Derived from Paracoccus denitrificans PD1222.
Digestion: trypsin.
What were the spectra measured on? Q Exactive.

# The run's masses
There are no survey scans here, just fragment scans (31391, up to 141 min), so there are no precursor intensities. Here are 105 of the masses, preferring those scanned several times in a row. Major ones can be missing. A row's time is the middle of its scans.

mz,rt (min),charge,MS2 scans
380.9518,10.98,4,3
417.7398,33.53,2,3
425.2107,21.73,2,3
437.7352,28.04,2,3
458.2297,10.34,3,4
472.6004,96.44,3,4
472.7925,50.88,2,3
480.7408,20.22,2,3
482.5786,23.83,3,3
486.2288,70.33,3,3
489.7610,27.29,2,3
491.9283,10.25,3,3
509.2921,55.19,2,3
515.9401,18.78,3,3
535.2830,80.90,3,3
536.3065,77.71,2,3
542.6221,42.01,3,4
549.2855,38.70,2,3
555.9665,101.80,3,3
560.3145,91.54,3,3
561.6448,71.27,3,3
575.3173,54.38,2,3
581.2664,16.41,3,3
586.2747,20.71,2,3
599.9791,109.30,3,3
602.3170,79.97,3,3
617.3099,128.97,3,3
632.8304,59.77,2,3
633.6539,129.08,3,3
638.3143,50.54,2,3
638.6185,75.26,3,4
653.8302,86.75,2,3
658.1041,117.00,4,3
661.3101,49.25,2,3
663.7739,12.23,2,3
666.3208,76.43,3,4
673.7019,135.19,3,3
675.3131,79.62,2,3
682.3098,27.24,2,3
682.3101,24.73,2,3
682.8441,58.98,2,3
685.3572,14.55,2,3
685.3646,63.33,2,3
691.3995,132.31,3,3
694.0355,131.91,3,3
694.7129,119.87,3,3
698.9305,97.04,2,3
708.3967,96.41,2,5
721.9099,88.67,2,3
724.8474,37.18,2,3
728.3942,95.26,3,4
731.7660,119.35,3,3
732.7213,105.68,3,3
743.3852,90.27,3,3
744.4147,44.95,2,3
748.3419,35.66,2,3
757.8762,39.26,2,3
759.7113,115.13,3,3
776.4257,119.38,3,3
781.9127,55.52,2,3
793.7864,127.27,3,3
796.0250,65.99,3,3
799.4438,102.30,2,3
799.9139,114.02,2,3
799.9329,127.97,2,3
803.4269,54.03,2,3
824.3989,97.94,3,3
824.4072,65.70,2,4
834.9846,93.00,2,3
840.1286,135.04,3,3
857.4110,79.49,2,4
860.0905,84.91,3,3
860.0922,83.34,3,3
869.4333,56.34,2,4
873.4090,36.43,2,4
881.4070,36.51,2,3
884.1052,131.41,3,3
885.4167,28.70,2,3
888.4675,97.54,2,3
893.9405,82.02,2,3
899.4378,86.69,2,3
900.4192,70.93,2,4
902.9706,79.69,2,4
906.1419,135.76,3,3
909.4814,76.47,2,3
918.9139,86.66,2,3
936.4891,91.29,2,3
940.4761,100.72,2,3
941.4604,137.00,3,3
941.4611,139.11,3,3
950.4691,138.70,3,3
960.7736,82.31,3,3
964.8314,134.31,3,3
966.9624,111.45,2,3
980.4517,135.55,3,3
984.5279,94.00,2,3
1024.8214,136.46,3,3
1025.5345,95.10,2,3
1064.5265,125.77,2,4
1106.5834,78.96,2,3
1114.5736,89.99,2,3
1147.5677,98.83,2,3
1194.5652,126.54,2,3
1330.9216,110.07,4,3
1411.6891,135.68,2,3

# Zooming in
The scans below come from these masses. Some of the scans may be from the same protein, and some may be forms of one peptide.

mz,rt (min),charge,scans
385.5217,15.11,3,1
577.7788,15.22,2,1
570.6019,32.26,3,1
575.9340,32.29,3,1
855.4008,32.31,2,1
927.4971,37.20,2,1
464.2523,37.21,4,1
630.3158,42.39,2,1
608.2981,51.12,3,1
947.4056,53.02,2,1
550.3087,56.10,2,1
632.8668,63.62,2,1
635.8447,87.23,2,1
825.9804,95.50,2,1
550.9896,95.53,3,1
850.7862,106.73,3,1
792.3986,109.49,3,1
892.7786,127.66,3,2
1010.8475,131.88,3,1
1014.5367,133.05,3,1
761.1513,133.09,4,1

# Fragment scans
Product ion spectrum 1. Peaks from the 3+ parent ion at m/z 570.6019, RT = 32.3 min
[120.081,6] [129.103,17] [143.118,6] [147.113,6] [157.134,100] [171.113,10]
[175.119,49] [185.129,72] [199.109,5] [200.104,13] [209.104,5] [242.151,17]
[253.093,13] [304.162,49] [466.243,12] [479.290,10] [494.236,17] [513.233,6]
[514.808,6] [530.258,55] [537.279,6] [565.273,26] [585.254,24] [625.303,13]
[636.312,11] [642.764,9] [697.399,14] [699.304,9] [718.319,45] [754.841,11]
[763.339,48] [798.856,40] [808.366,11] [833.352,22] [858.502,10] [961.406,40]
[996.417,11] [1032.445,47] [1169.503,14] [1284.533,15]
Putative IDs: {"IAGALDHAQDGMPEER": "99%"}
Protein: Coenzyme A biosynthesis bifunctional protein CoaBC (coaBC, A1B934)
Assigned peaks:
175.12,y1
304.16,y2
530.26,y4
718.32,y6
833.35,y7
961.41,y8
1032.45,y9
1169.50,y10
585.25,y10++
1284.53,y11
642.76,y11++
699.30,y12++
763.34,y14++
798.86,y15++
185.13,b2
242.15,b3
513.23,y4-NH3
157.13,a2
200.10,int(AQ)
209.10,int(HA)
253.09,int(DH)

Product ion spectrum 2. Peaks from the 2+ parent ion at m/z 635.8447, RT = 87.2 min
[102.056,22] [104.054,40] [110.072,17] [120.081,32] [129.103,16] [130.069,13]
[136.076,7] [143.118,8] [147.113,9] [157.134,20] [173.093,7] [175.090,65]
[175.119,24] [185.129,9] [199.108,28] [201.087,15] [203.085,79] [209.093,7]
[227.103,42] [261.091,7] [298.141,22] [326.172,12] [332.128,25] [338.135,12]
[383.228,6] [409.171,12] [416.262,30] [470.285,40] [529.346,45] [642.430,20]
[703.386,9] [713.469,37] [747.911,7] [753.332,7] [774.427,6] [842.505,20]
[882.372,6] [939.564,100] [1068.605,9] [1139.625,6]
Putative IDs: {"MAEPEAILGAIR": "99%"}
Protein: Coenzyme A biosynthesis bifunctional protein CoaBC (coaBC, A1B934)
Assigned peaks:
175.12,y1
416.26,y4
529.35,y5
642.43,y6
713.47,y7
842.51,y8
939.56,y9
470.29,y9++
1068.61,y10
203.09,b2
332.13,b3
175.09,a2
157.13,int(AI-CO)
173.09,int(AE-CO)
185.13,int(AI)
199.11,int(EP-CO)
201.09,int(AE)
209.09,int(EP-H2O)
227.10,int(EP)
298.14,int(AEP)
102.06,E immonium
104.05,M immonium

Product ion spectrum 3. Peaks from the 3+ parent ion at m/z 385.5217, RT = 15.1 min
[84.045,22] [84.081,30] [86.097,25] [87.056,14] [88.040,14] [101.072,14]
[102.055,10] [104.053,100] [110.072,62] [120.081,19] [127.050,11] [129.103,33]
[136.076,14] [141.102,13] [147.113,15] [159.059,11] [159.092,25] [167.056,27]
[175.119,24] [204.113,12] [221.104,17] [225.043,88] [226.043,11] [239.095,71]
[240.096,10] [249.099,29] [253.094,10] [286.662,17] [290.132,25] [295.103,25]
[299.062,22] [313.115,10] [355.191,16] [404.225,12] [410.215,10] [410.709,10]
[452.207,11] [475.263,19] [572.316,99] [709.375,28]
Putative IDs: {"MWQHPATQR": "99%"}
Protein: Coenzyme A biosynthesis bifunctional protein CoaBC (coaBC, A1B934)
Assigned peaks:
175.12,y1
404.23,y3
475.26,y4
572.32,y5
286.66,y5++
709.38,y6
355.19,y6++
410.22,y7-H2O++
410.71,y7-NH3++
290.13,a2
452.21,int(WQH)
84.05,Q-NH3 immonium
101.07,Q immonium
104.05,M immonium
110.07,H immonium
159.09,W immonium

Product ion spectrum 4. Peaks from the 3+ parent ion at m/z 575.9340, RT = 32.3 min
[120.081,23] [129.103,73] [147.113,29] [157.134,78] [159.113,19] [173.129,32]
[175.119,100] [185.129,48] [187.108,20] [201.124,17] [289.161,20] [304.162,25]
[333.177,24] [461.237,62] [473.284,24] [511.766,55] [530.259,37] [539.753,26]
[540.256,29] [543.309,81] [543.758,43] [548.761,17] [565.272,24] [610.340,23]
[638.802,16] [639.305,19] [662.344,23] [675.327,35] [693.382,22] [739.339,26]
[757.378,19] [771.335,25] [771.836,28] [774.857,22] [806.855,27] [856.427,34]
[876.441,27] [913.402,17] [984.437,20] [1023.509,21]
Compared with scan 1, the neutral mass is about 16.00 Da heavier. Recurring here: scan 1's b2, y1, y2 and y4. Moved by the same mass, divided by the ion's charge: scan 1's y14++ to 771.34, y15++ to 806.86.
Putative IDs: {"IAGALDHAQDGM(ox)PEER": "90%"}
Protein: Coenzyme A biosynthesis bifunctional protein CoaBC (coaBC, A1B934)
Assigned peaks:
175.12,y1
304.16,y2
530.26,y4
771.34,y14++
806.86,y15++
185.13,b2
913.40,y8-CH4SO
984.44,y9-CH4SO
739.34,y14-CH4SO++
774.86,y15-CH4SO++
157.13,a2
771.84,y14++ isotope

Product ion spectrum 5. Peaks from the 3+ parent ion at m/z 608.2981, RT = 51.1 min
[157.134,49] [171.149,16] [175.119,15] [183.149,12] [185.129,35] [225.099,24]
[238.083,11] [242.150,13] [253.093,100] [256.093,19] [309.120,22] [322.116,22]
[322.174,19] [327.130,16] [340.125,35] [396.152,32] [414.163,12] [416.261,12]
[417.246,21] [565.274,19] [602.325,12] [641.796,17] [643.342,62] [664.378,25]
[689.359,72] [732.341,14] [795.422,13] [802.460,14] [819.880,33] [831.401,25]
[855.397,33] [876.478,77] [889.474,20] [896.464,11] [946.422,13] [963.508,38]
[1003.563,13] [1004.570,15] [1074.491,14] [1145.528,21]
Against scan 1, the neutral mass is about 113.09 Da heavier. Shared peaks include that scan's b2 and b3. Moved by the same mass: scan 1's y2 to 417.25 (y3 here), y4 to 643.34 (y5 here), y6 to 831.40 (y7 here), y7 to 946.42 (y8 here), y8 to 1074.49 (y9 here).
Putative IDs: {"IAGALDHAQDGMPEERI": "99%"}
Protein: Coenzyme A biosynthesis bifunctional protein CoaBC (coaBC, A1B934)
Assigned peaks:
417.25,y3
643.34,y5
322.17,y5++
831.40,y7
946.42,y8
1074.49,y9
1145.53,y10
641.80,y11++
819.88,y15++
855.40,y16++
185.13,b2
242.15,b3
157.13,a2

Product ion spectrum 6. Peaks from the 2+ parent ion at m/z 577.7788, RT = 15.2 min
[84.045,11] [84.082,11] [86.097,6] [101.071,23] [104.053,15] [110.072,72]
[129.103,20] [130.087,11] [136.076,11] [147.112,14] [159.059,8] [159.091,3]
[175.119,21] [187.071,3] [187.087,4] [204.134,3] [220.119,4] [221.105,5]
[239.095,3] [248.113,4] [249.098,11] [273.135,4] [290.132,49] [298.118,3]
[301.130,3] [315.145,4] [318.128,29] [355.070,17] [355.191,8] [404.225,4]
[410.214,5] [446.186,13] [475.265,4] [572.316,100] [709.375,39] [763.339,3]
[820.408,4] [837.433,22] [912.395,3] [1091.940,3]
The same neutral mass as scan 3, at another charge and at about the same time. The peaks in common include scan 3's y1, y3, y4, y5, y6 and y6++.
Putative IDs: {"MWQHPATQR": "99%"}
Protein: Coenzyme A biosynthesis bifunctional protein CoaBC (coaBC, A1B934)
Assigned peaks:
175.12,y1
404.23,y3
475.27,y4
572.32,y5
709.38,y6
355.19,y6++
837.43,y7
318.13,b2
446.19,b3
820.41,y7-NH3
410.21,y7-H2O++
290.13,a2
315.15,int(WQ)
84.05,Q-NH3 immonium
101.07,Q immonium
104.05,M immonium
110.07,H immonium
159.09,W immonium

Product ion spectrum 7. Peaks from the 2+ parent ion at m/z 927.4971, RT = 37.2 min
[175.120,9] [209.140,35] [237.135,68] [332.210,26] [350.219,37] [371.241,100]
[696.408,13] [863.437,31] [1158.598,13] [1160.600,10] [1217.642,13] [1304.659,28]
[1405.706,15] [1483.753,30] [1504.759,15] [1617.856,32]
Putative IDs: {"HVIVTSGPTHEPIDPVR": "99%"}
Protein: Coenzyme A biosynthesis bifunctional protein CoaBC (coaBC, A1B934)
Assigned peaks:
175.12,y1
371.24,y3
696.41,y6
1160.60,y10
1217.64,y11
1304.66,y12
1405.71,y13
1504.76,y14
1617.86,y15
237.14,b2
350.22,b3
1158.60,b11
1483.75,b14
332.21,b3-H2O
209.14,a2

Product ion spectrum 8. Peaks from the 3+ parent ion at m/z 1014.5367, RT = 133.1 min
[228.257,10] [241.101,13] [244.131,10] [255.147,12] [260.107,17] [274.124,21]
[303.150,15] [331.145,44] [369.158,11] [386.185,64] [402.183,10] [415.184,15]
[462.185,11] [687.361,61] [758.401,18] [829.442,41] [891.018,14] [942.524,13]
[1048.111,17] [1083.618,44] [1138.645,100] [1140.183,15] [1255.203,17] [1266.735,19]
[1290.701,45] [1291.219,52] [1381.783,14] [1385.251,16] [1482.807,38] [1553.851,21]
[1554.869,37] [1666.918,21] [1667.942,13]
Putative IDs: {"MAAGMADDLATTLLLATDKPVLAAPAMNVR": "99%"}
Protein: Coenzyme A biosynthesis bifunctional protein CoaBC (coaBC, A1B934)
Assigned peaks:
687.36,y6
758.40,y7
829.44,y8
942.52,y9
1138.65,y11
1266.74,y12
1381.78,y13
1482.81,y14
1553.85,y15
1666.92,y16
1048.11,y20++
1083.62,y21++
1140.18,y22++
1255.20,y24++
1290.70,y25++
274.12,b3
331.15,b4
462.19,b5
303.15,a4
244.13,int(DK)
260.11,int(AGM)
415.18,int(ADDL)

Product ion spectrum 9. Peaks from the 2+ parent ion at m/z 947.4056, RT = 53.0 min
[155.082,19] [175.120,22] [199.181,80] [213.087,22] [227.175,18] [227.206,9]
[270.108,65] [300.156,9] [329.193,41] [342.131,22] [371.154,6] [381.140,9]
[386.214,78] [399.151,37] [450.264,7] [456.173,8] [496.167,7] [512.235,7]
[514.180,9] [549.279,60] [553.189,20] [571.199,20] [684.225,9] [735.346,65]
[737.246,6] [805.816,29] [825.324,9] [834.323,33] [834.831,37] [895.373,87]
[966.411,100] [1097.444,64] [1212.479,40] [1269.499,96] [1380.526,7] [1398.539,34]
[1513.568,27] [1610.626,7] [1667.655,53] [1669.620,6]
Putative IDs: {"LIGPDEGDMAC(cam)GEYGPGR": "99%"}
Protein: Coenzyme A biosynthesis bifunctional protein CoaBC (coaBC, A1B934)
Assigned peaks:
175.12,y1
329.19,y3
386.21,y4
549.28,y5
735.35,y7
895.37,y8
966.41,y9
1097.44,y10
1212.48,y11
1269.50,y12
1398.54,y13
1513.57,y14
1610.63,y15
805.82,y15++
1667.66,y16
834.32,y16++
227.18,b2
1380.53,y13-H2O
825.32,y16-H2O++
199.18,a2
155.08,int(GP)
213.09,int(PD)
270.11,int(GPD)
342.13,int(PDE)
399.15,int(GPDE)
514.18,int(PDEGD)
834.83,y16++ isotope

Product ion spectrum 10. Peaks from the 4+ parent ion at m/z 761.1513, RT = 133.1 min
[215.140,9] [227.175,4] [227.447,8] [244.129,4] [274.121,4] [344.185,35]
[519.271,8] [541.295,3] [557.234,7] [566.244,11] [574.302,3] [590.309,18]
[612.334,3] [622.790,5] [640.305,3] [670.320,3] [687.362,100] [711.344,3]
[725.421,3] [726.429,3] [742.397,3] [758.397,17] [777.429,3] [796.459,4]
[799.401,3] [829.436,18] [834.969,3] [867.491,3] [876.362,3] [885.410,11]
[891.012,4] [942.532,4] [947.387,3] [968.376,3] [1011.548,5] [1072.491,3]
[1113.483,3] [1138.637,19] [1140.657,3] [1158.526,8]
Same neutral mass as scan 8, in a different charge state and at about the same time. Shared peaks include that scan's b3, y6, y7, y8 and y11.
Putative IDs: {"MAAGMADDLATTLLLATDKPVLAAPAMNVR": "90%"}
Protein: Coenzyme A biosynthesis bifunctional protein CoaBC (coaBC, A1B934)
Assigned peaks:
519.27,y4
590.31,y5
687.36,y6
344.19,y6++
758.40,y7
829.44,y8
1138.64,y11
777.43,y15++
274.12,b3
876.36,b9
215.14,int(TL)
227.18,int(LL)
244.13,int(DK)

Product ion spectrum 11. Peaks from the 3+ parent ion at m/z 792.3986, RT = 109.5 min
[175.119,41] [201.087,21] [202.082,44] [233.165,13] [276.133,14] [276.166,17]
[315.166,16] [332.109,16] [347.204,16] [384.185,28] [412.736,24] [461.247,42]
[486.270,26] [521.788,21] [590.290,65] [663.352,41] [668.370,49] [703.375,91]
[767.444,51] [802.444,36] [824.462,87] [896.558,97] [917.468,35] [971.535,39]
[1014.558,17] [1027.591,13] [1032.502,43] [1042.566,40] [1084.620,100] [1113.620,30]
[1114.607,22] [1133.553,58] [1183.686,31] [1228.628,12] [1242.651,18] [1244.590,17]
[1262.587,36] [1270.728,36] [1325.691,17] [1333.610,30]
Putative IDs: {"DRPSLVVGFAAETDDVLENATR": "99%"}
Protein: Coenzyme A biosynthesis bifunctional protein CoaBC (coaBC, A1B934)
Assigned peaks:
175.12,y1
276.17,y2
347.20,y3
461.25,y4
590.29,y5
703.38,y6
802.44,y7
917.47,y8
1032.50,y9
1133.55,y10
1262.59,y11
1333.61,y12
668.37,b6
767.44,b7
824.46,b8
412.74,b8++
971.54,b9
486.27,b9++
1042.57,b10
521.79,b10++
1113.62,b11
1242.65,b12
1244.59,y11-H2O
1325.69,b13-H2O
663.35,b13-H2O++
201.09,int(AE)
276.13,int(GFA)
332.11,int(TDD)

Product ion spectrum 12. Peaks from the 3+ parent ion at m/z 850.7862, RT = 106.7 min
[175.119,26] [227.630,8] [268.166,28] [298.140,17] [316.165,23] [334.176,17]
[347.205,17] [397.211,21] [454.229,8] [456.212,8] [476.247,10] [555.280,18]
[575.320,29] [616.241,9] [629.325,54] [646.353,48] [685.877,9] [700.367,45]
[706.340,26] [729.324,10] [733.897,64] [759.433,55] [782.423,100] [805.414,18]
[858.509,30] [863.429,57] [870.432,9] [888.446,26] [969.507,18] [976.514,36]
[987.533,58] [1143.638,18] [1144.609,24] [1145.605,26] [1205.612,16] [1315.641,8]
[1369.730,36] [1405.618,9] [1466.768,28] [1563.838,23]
Putative IDs: {"VSFVTGPAEVPPPEGVEVIAVETAR": "99%"}
Protein: Coenzyme A biosynthesis bifunctional protein CoaBC (coaBC, A1B934)
Assigned peaks:
175.12,y1
347.21,y3
476.25,y4
575.32,y5
646.35,y6
759.43,y7
858.51,y8
1143.64,y11
1369.73,y13
733.90,y14++
1563.84,y15
782.42,y15++
334.18,b3
888.45,b9
629.33,y6-NH3
316.17,b3-H2O
870.43,b9-H2O
969.51,b10-H2O
298.14,int(PAE)
397.21,int(PAEV)
Likely also present: GDPASGMIFEVDANPALYAPEEVR (3+, m/z 850.07): b7 616.24, y6 700.37, b8 729.32, y7 863.43, y8 976.51

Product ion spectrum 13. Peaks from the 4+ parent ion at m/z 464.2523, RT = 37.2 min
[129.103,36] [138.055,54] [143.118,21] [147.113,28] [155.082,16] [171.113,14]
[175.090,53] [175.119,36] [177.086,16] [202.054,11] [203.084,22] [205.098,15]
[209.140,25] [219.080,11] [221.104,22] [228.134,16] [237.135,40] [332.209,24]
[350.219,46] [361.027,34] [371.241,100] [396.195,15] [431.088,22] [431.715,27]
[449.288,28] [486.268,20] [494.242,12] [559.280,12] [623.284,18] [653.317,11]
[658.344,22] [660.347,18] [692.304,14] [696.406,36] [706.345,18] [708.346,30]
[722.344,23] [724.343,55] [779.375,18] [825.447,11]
Same neutral mass as scan 7, at another charge and at about the same time. Shared peaks include scan 7's b2, b3, y1, y3 and y6.
Putative IDs: {"HVIVTSGPTHEPIDPVR": "99%"}
Protein: Coenzyme A biosynthesis bifunctional protein CoaBC (coaBC, A1B934)
Assigned peaks:
175.12,y1
371.24,y3
486.27,y4
696.41,y6
825.45,y7
237.14,b2
350.22,b3
449.29,b4
332.21,b3-H2O
209.14,a2

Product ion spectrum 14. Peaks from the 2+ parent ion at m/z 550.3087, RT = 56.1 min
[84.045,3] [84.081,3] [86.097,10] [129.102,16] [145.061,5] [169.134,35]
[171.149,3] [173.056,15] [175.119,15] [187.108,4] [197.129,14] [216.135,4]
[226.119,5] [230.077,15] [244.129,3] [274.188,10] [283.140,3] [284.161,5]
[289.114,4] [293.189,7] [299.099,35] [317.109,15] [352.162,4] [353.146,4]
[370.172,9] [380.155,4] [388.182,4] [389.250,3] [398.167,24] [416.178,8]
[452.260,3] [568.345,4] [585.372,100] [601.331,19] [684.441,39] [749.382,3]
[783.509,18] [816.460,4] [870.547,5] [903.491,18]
Putative IDs: {"DGGSVVPVLTR": "99%"}
Protein: Coenzyme A biosynthesis bifunctional protein CoaBC (coaBC, A1B934)
Assigned peaks:
175.12,y1
389.25,y3
585.37,y5
293.19,y5++
684.44,y6
783.51,y7
870.55,y8
173.06,b2
230.08,b3
317.11,b4
416.18,b5
568.35,y5-NH3
299.10,b4-H2O
398.17,b5-H2O
145.06,a2
289.11,a4
388.18,a5
169.13,int(VP-CO)
187.11,int(SV)
197.13,int(VP)
226.12,int(GSV-H2O)
244.13,int(GSV)
86.10,L/I immonium

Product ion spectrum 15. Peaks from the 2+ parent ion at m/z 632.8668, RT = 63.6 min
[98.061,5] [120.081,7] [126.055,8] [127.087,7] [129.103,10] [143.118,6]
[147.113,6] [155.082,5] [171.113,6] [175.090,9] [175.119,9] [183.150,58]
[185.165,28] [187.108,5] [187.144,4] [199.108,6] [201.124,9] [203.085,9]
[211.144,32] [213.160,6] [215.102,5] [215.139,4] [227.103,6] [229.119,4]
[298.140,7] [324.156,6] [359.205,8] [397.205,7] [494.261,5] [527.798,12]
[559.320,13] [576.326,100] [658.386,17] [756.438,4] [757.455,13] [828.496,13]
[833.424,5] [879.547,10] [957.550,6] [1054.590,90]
Putative IDs: {"LPPEAVVSLPSR": "99%"}
Protein: Coenzyme A biosynthesis bifunctional protein CoaBC (coaBC, A1B934)
Assigned peaks:
175.12,y1
359.21,y3
559.32,y5
658.39,y6
757.46,y7
828.50,y8
1054.59,y10
527.80,y10++
576.33,y11++
211.14,b2
183.15,a2
143.12,int(AV-CO)
171.11,int(AV)
187.11,int(VS)
199.11,int(PE-CO)
201.12,int(SL)
227.10,int(PE)
298.14,int(PEA)
324.16,int(PPE)
494.26,int(PPEAV)

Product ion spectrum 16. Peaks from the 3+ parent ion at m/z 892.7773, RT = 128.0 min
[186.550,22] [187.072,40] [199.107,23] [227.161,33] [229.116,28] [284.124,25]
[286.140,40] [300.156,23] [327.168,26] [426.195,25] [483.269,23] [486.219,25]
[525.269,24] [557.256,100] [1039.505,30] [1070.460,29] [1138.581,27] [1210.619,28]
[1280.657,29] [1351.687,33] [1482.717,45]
Putative IDs: {"DAVEAALPADAAVMAAAVADWHVANAR": "90%"}
Protein: Coenzyme A biosynthesis bifunctional protein CoaBC (coaBC, A1B934)
Assigned peaks:
1039.51,y9
1138.58,y10
1280.66,y12
1351.69,y13
1482.72,y14
187.07,b2
286.14,b3
486.22,b5
557.26,b6
229.12,int(VE)
284.12,int(PAD)
300.16,int(AVE)
426.20,int(PADAA)
525.27,int(PADAAV)

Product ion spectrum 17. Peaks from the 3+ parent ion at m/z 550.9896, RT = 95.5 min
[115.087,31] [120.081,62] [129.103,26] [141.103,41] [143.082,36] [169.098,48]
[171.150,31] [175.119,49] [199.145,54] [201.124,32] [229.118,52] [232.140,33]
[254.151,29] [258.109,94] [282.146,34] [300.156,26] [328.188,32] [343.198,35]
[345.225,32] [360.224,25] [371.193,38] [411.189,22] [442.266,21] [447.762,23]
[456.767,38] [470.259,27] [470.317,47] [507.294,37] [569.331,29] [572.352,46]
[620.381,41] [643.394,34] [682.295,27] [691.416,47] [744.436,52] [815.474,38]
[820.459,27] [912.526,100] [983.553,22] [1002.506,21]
Putative IDs: {"AADLVVVAPATANLLGR": "99%"}
Protein: Coenzyme A biosynthesis bifunctional protein CoaBC (coaBC, A1B934)
Assigned peaks:
175.12,y1
232.14,y2
345.23,y3
572.35,y5
643.39,y6
744.44,y7
815.47,y8
912.53,y9
456.77,y9++
143.08,b2
258.11,b3
371.19,b4
470.26,b5
569.33,b6
447.76,y9-H2O++
115.09,a2
343.20,a4
442.27,a5
141.10,int(AP-CO)
169.10,int(AP)
171.15,int(VV-CO)
199.15,int(VV)
201.12,int(DL-CO)
229.12,int(DL)
300.16,int(ADL)
328.19,int(DLV)

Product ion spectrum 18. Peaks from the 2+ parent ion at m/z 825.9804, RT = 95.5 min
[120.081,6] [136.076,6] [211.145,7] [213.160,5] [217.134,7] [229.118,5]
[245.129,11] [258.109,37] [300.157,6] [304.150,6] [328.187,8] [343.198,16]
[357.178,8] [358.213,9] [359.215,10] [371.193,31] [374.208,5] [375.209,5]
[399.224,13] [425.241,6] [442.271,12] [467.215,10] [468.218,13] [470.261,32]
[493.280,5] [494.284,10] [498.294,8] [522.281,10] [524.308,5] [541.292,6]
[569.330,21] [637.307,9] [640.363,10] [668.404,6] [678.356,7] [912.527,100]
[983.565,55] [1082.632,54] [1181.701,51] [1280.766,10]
Same neutral mass as scan 17, at another charge and at about the same time. Recurring here: scan 17's b3, b4, b5, b6 and y9.
Putative IDs: {"AADLVVVAPATANLLGR": "90%"}
Protein: Coenzyme A biosynthesis bifunctional protein CoaBC (coaBC, A1B934)
Assigned peaks:
912.53,y9
983.57,y10
1082.63,y11
1181.70,y12
1280.77,y13
258.11,b3
371.19,b4
470.26,b5
569.33,b6
668.40,b7
343.20,a4
213.16,int(LV)
229.12,int(DL)
300.16,int(ADL)
328.19,int(DLV)
399.22,int(ADLV)

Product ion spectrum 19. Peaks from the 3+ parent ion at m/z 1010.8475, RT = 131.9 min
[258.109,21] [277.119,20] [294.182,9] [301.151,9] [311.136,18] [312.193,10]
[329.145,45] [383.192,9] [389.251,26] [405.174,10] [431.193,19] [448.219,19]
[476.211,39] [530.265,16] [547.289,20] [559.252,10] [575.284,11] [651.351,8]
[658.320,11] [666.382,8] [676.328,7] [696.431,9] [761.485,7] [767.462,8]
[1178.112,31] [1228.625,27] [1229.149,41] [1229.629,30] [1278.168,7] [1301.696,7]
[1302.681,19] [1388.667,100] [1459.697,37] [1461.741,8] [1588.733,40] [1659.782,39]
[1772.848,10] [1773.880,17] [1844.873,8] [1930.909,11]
Putative IDs: {"AGAEFVTPLTLSALAEAPC(cam)HTELFDLTR": "90%"}
Protein: Coenzyme A biosynthesis bifunctional protein CoaBC (coaBC, A1B934)
Assigned peaks:
389.25,y3
651.35,y5
1388.67,y11
1459.70,y12
1588.73,y13
1659.78,y14
1772.85,y15
1930.91,y17
1178.11,y21++
1228.63,y22++
1278.17,y23++
329.15,b4
476.21,b5
575.28,b6
676.33,b7
311.14,b4-H2O
658.32,b7-H2O
301.15,a4
448.22,a5
547.29,a6
258.11,int(GAE)
277.12,int(EF)
294.18,int(TPL-H2O)
312.19,int(TPL)
405.17,int(GAEF)

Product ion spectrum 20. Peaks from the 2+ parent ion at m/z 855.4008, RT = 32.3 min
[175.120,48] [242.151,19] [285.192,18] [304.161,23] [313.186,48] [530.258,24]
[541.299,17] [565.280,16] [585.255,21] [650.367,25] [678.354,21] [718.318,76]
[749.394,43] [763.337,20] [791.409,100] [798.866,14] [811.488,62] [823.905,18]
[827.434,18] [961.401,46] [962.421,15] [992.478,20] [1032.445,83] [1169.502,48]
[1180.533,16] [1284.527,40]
Same neutral mass as scan 1, at another charge and at about the same time. Shared peaks include that scan's y6, y8, y9, y10, y10++, y11, y14++ and y15++.
Putative IDs: {"IAGALDHAQDGMPEER": "99%"}
Protein: Coenzyme A biosynthesis bifunctional protein CoaBC (coaBC, A1B934)
Assigned peaks:
175.12,y1
304.16,y2
530.26,y4
718.32,y6
961.40,y8
1032.45,y9
1169.50,y10
585.26,y10++
1284.53,y11
763.34,y14++
798.87,y15++
242.15,b3
313.19,b4
541.30,b6
678.35,b7
749.39,b8
992.48,b10
1180.53,b12
285.19,a4

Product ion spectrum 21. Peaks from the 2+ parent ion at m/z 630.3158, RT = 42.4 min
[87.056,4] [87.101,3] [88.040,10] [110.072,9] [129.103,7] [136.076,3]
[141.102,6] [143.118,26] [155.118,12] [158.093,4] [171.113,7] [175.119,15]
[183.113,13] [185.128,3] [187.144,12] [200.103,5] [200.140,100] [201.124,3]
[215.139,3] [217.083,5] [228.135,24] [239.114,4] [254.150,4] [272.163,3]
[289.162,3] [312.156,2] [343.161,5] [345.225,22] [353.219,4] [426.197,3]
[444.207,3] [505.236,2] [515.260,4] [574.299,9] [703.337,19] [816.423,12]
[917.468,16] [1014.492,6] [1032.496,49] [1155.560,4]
Putative IDs: {"NIDTLENDGIR": "99%"}
Protein: Coenzyme A biosynthesis bifunctional protein CoaBC (coaBC, A1B934)
Assigned peaks:
175.12,y1
345.23,y3
574.30,y5
703.34,y6
816.42,y7
917.47,y8
1032.50,y9
228.14,b2
343.16,b3
444.21,b4
158.09,y1-NH3
1014.49,y9-H2O
426.20,b4-H2O
87.06,a1
200.14,a2
143.12,int(GI-CO)
171.11,int(GI)
187.14,int(TL-CO)
215.14,int(TL)
217.08,int(DT)
88.04,D immonium

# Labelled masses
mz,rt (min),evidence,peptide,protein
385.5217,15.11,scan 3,MWQHPATQR,coaBC
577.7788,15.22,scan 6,MWQHPATQR,coaBC
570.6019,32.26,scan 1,IAGALDHAQDGMPEER,coaBC
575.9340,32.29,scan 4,IAGALDHAQDGM(ox)PEER,coaBC
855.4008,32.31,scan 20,IAGALDHAQDGMPEER,coaBC
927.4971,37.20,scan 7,HVIVTSGPTHEPIDPVR,coaBC
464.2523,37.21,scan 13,HVIVTSGPTHEPIDPVR,coaBC
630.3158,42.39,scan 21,NIDTLENDGIR,coaBC
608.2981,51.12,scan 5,IAGALDHAQDGMPEERI,coaBC
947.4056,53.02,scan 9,LIGPDEGDMAC(cam)GEYGPGR,coaBC
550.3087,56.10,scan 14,DGGSVVPVLTR,coaBC
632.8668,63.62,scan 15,LPPEAVVSLPSR,coaBC
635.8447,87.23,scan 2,MAEPEAILGAIR,coaBC
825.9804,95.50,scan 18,AADLVVVAPATANLLGR,coaBC
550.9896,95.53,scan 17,AADLVVVAPATANLLGR,coaBC
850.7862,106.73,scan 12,VSFVTGPAEVPPPEGVEVIAVETAR,coaBC
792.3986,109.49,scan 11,DRPSLVVGFAAETDDVLENATR,coaBC
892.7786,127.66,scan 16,DAVEAALPADAAVMAAAVADWHVANAR,coaBC
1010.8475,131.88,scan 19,AGAEFVTPLTLSALAEAPC(cam)HTELFDLTR,coaBC
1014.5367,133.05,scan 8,MAAGMADDLATTLLLATDKPVLAAPAMNVR,coaBC
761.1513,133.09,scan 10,MAAGMADDLATTLLLATDKPVLAAPAMNVR,coaBC

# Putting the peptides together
- Scans 1, 2, 3, 4, 5, 6, 7, 8, 9, 10, 11, 12, 13, 14, 15, 16, 17, 18, 19, 20 and 21: 15 peptides of Coenzyme A biosynthesis bifunctional protein CoaBC (coaBC, A1B934). These scans cover residues 41-79, 91-187, 198-209, 215-231, 256-280, 284-310, 343-364 and 420-436 of its 436 residues.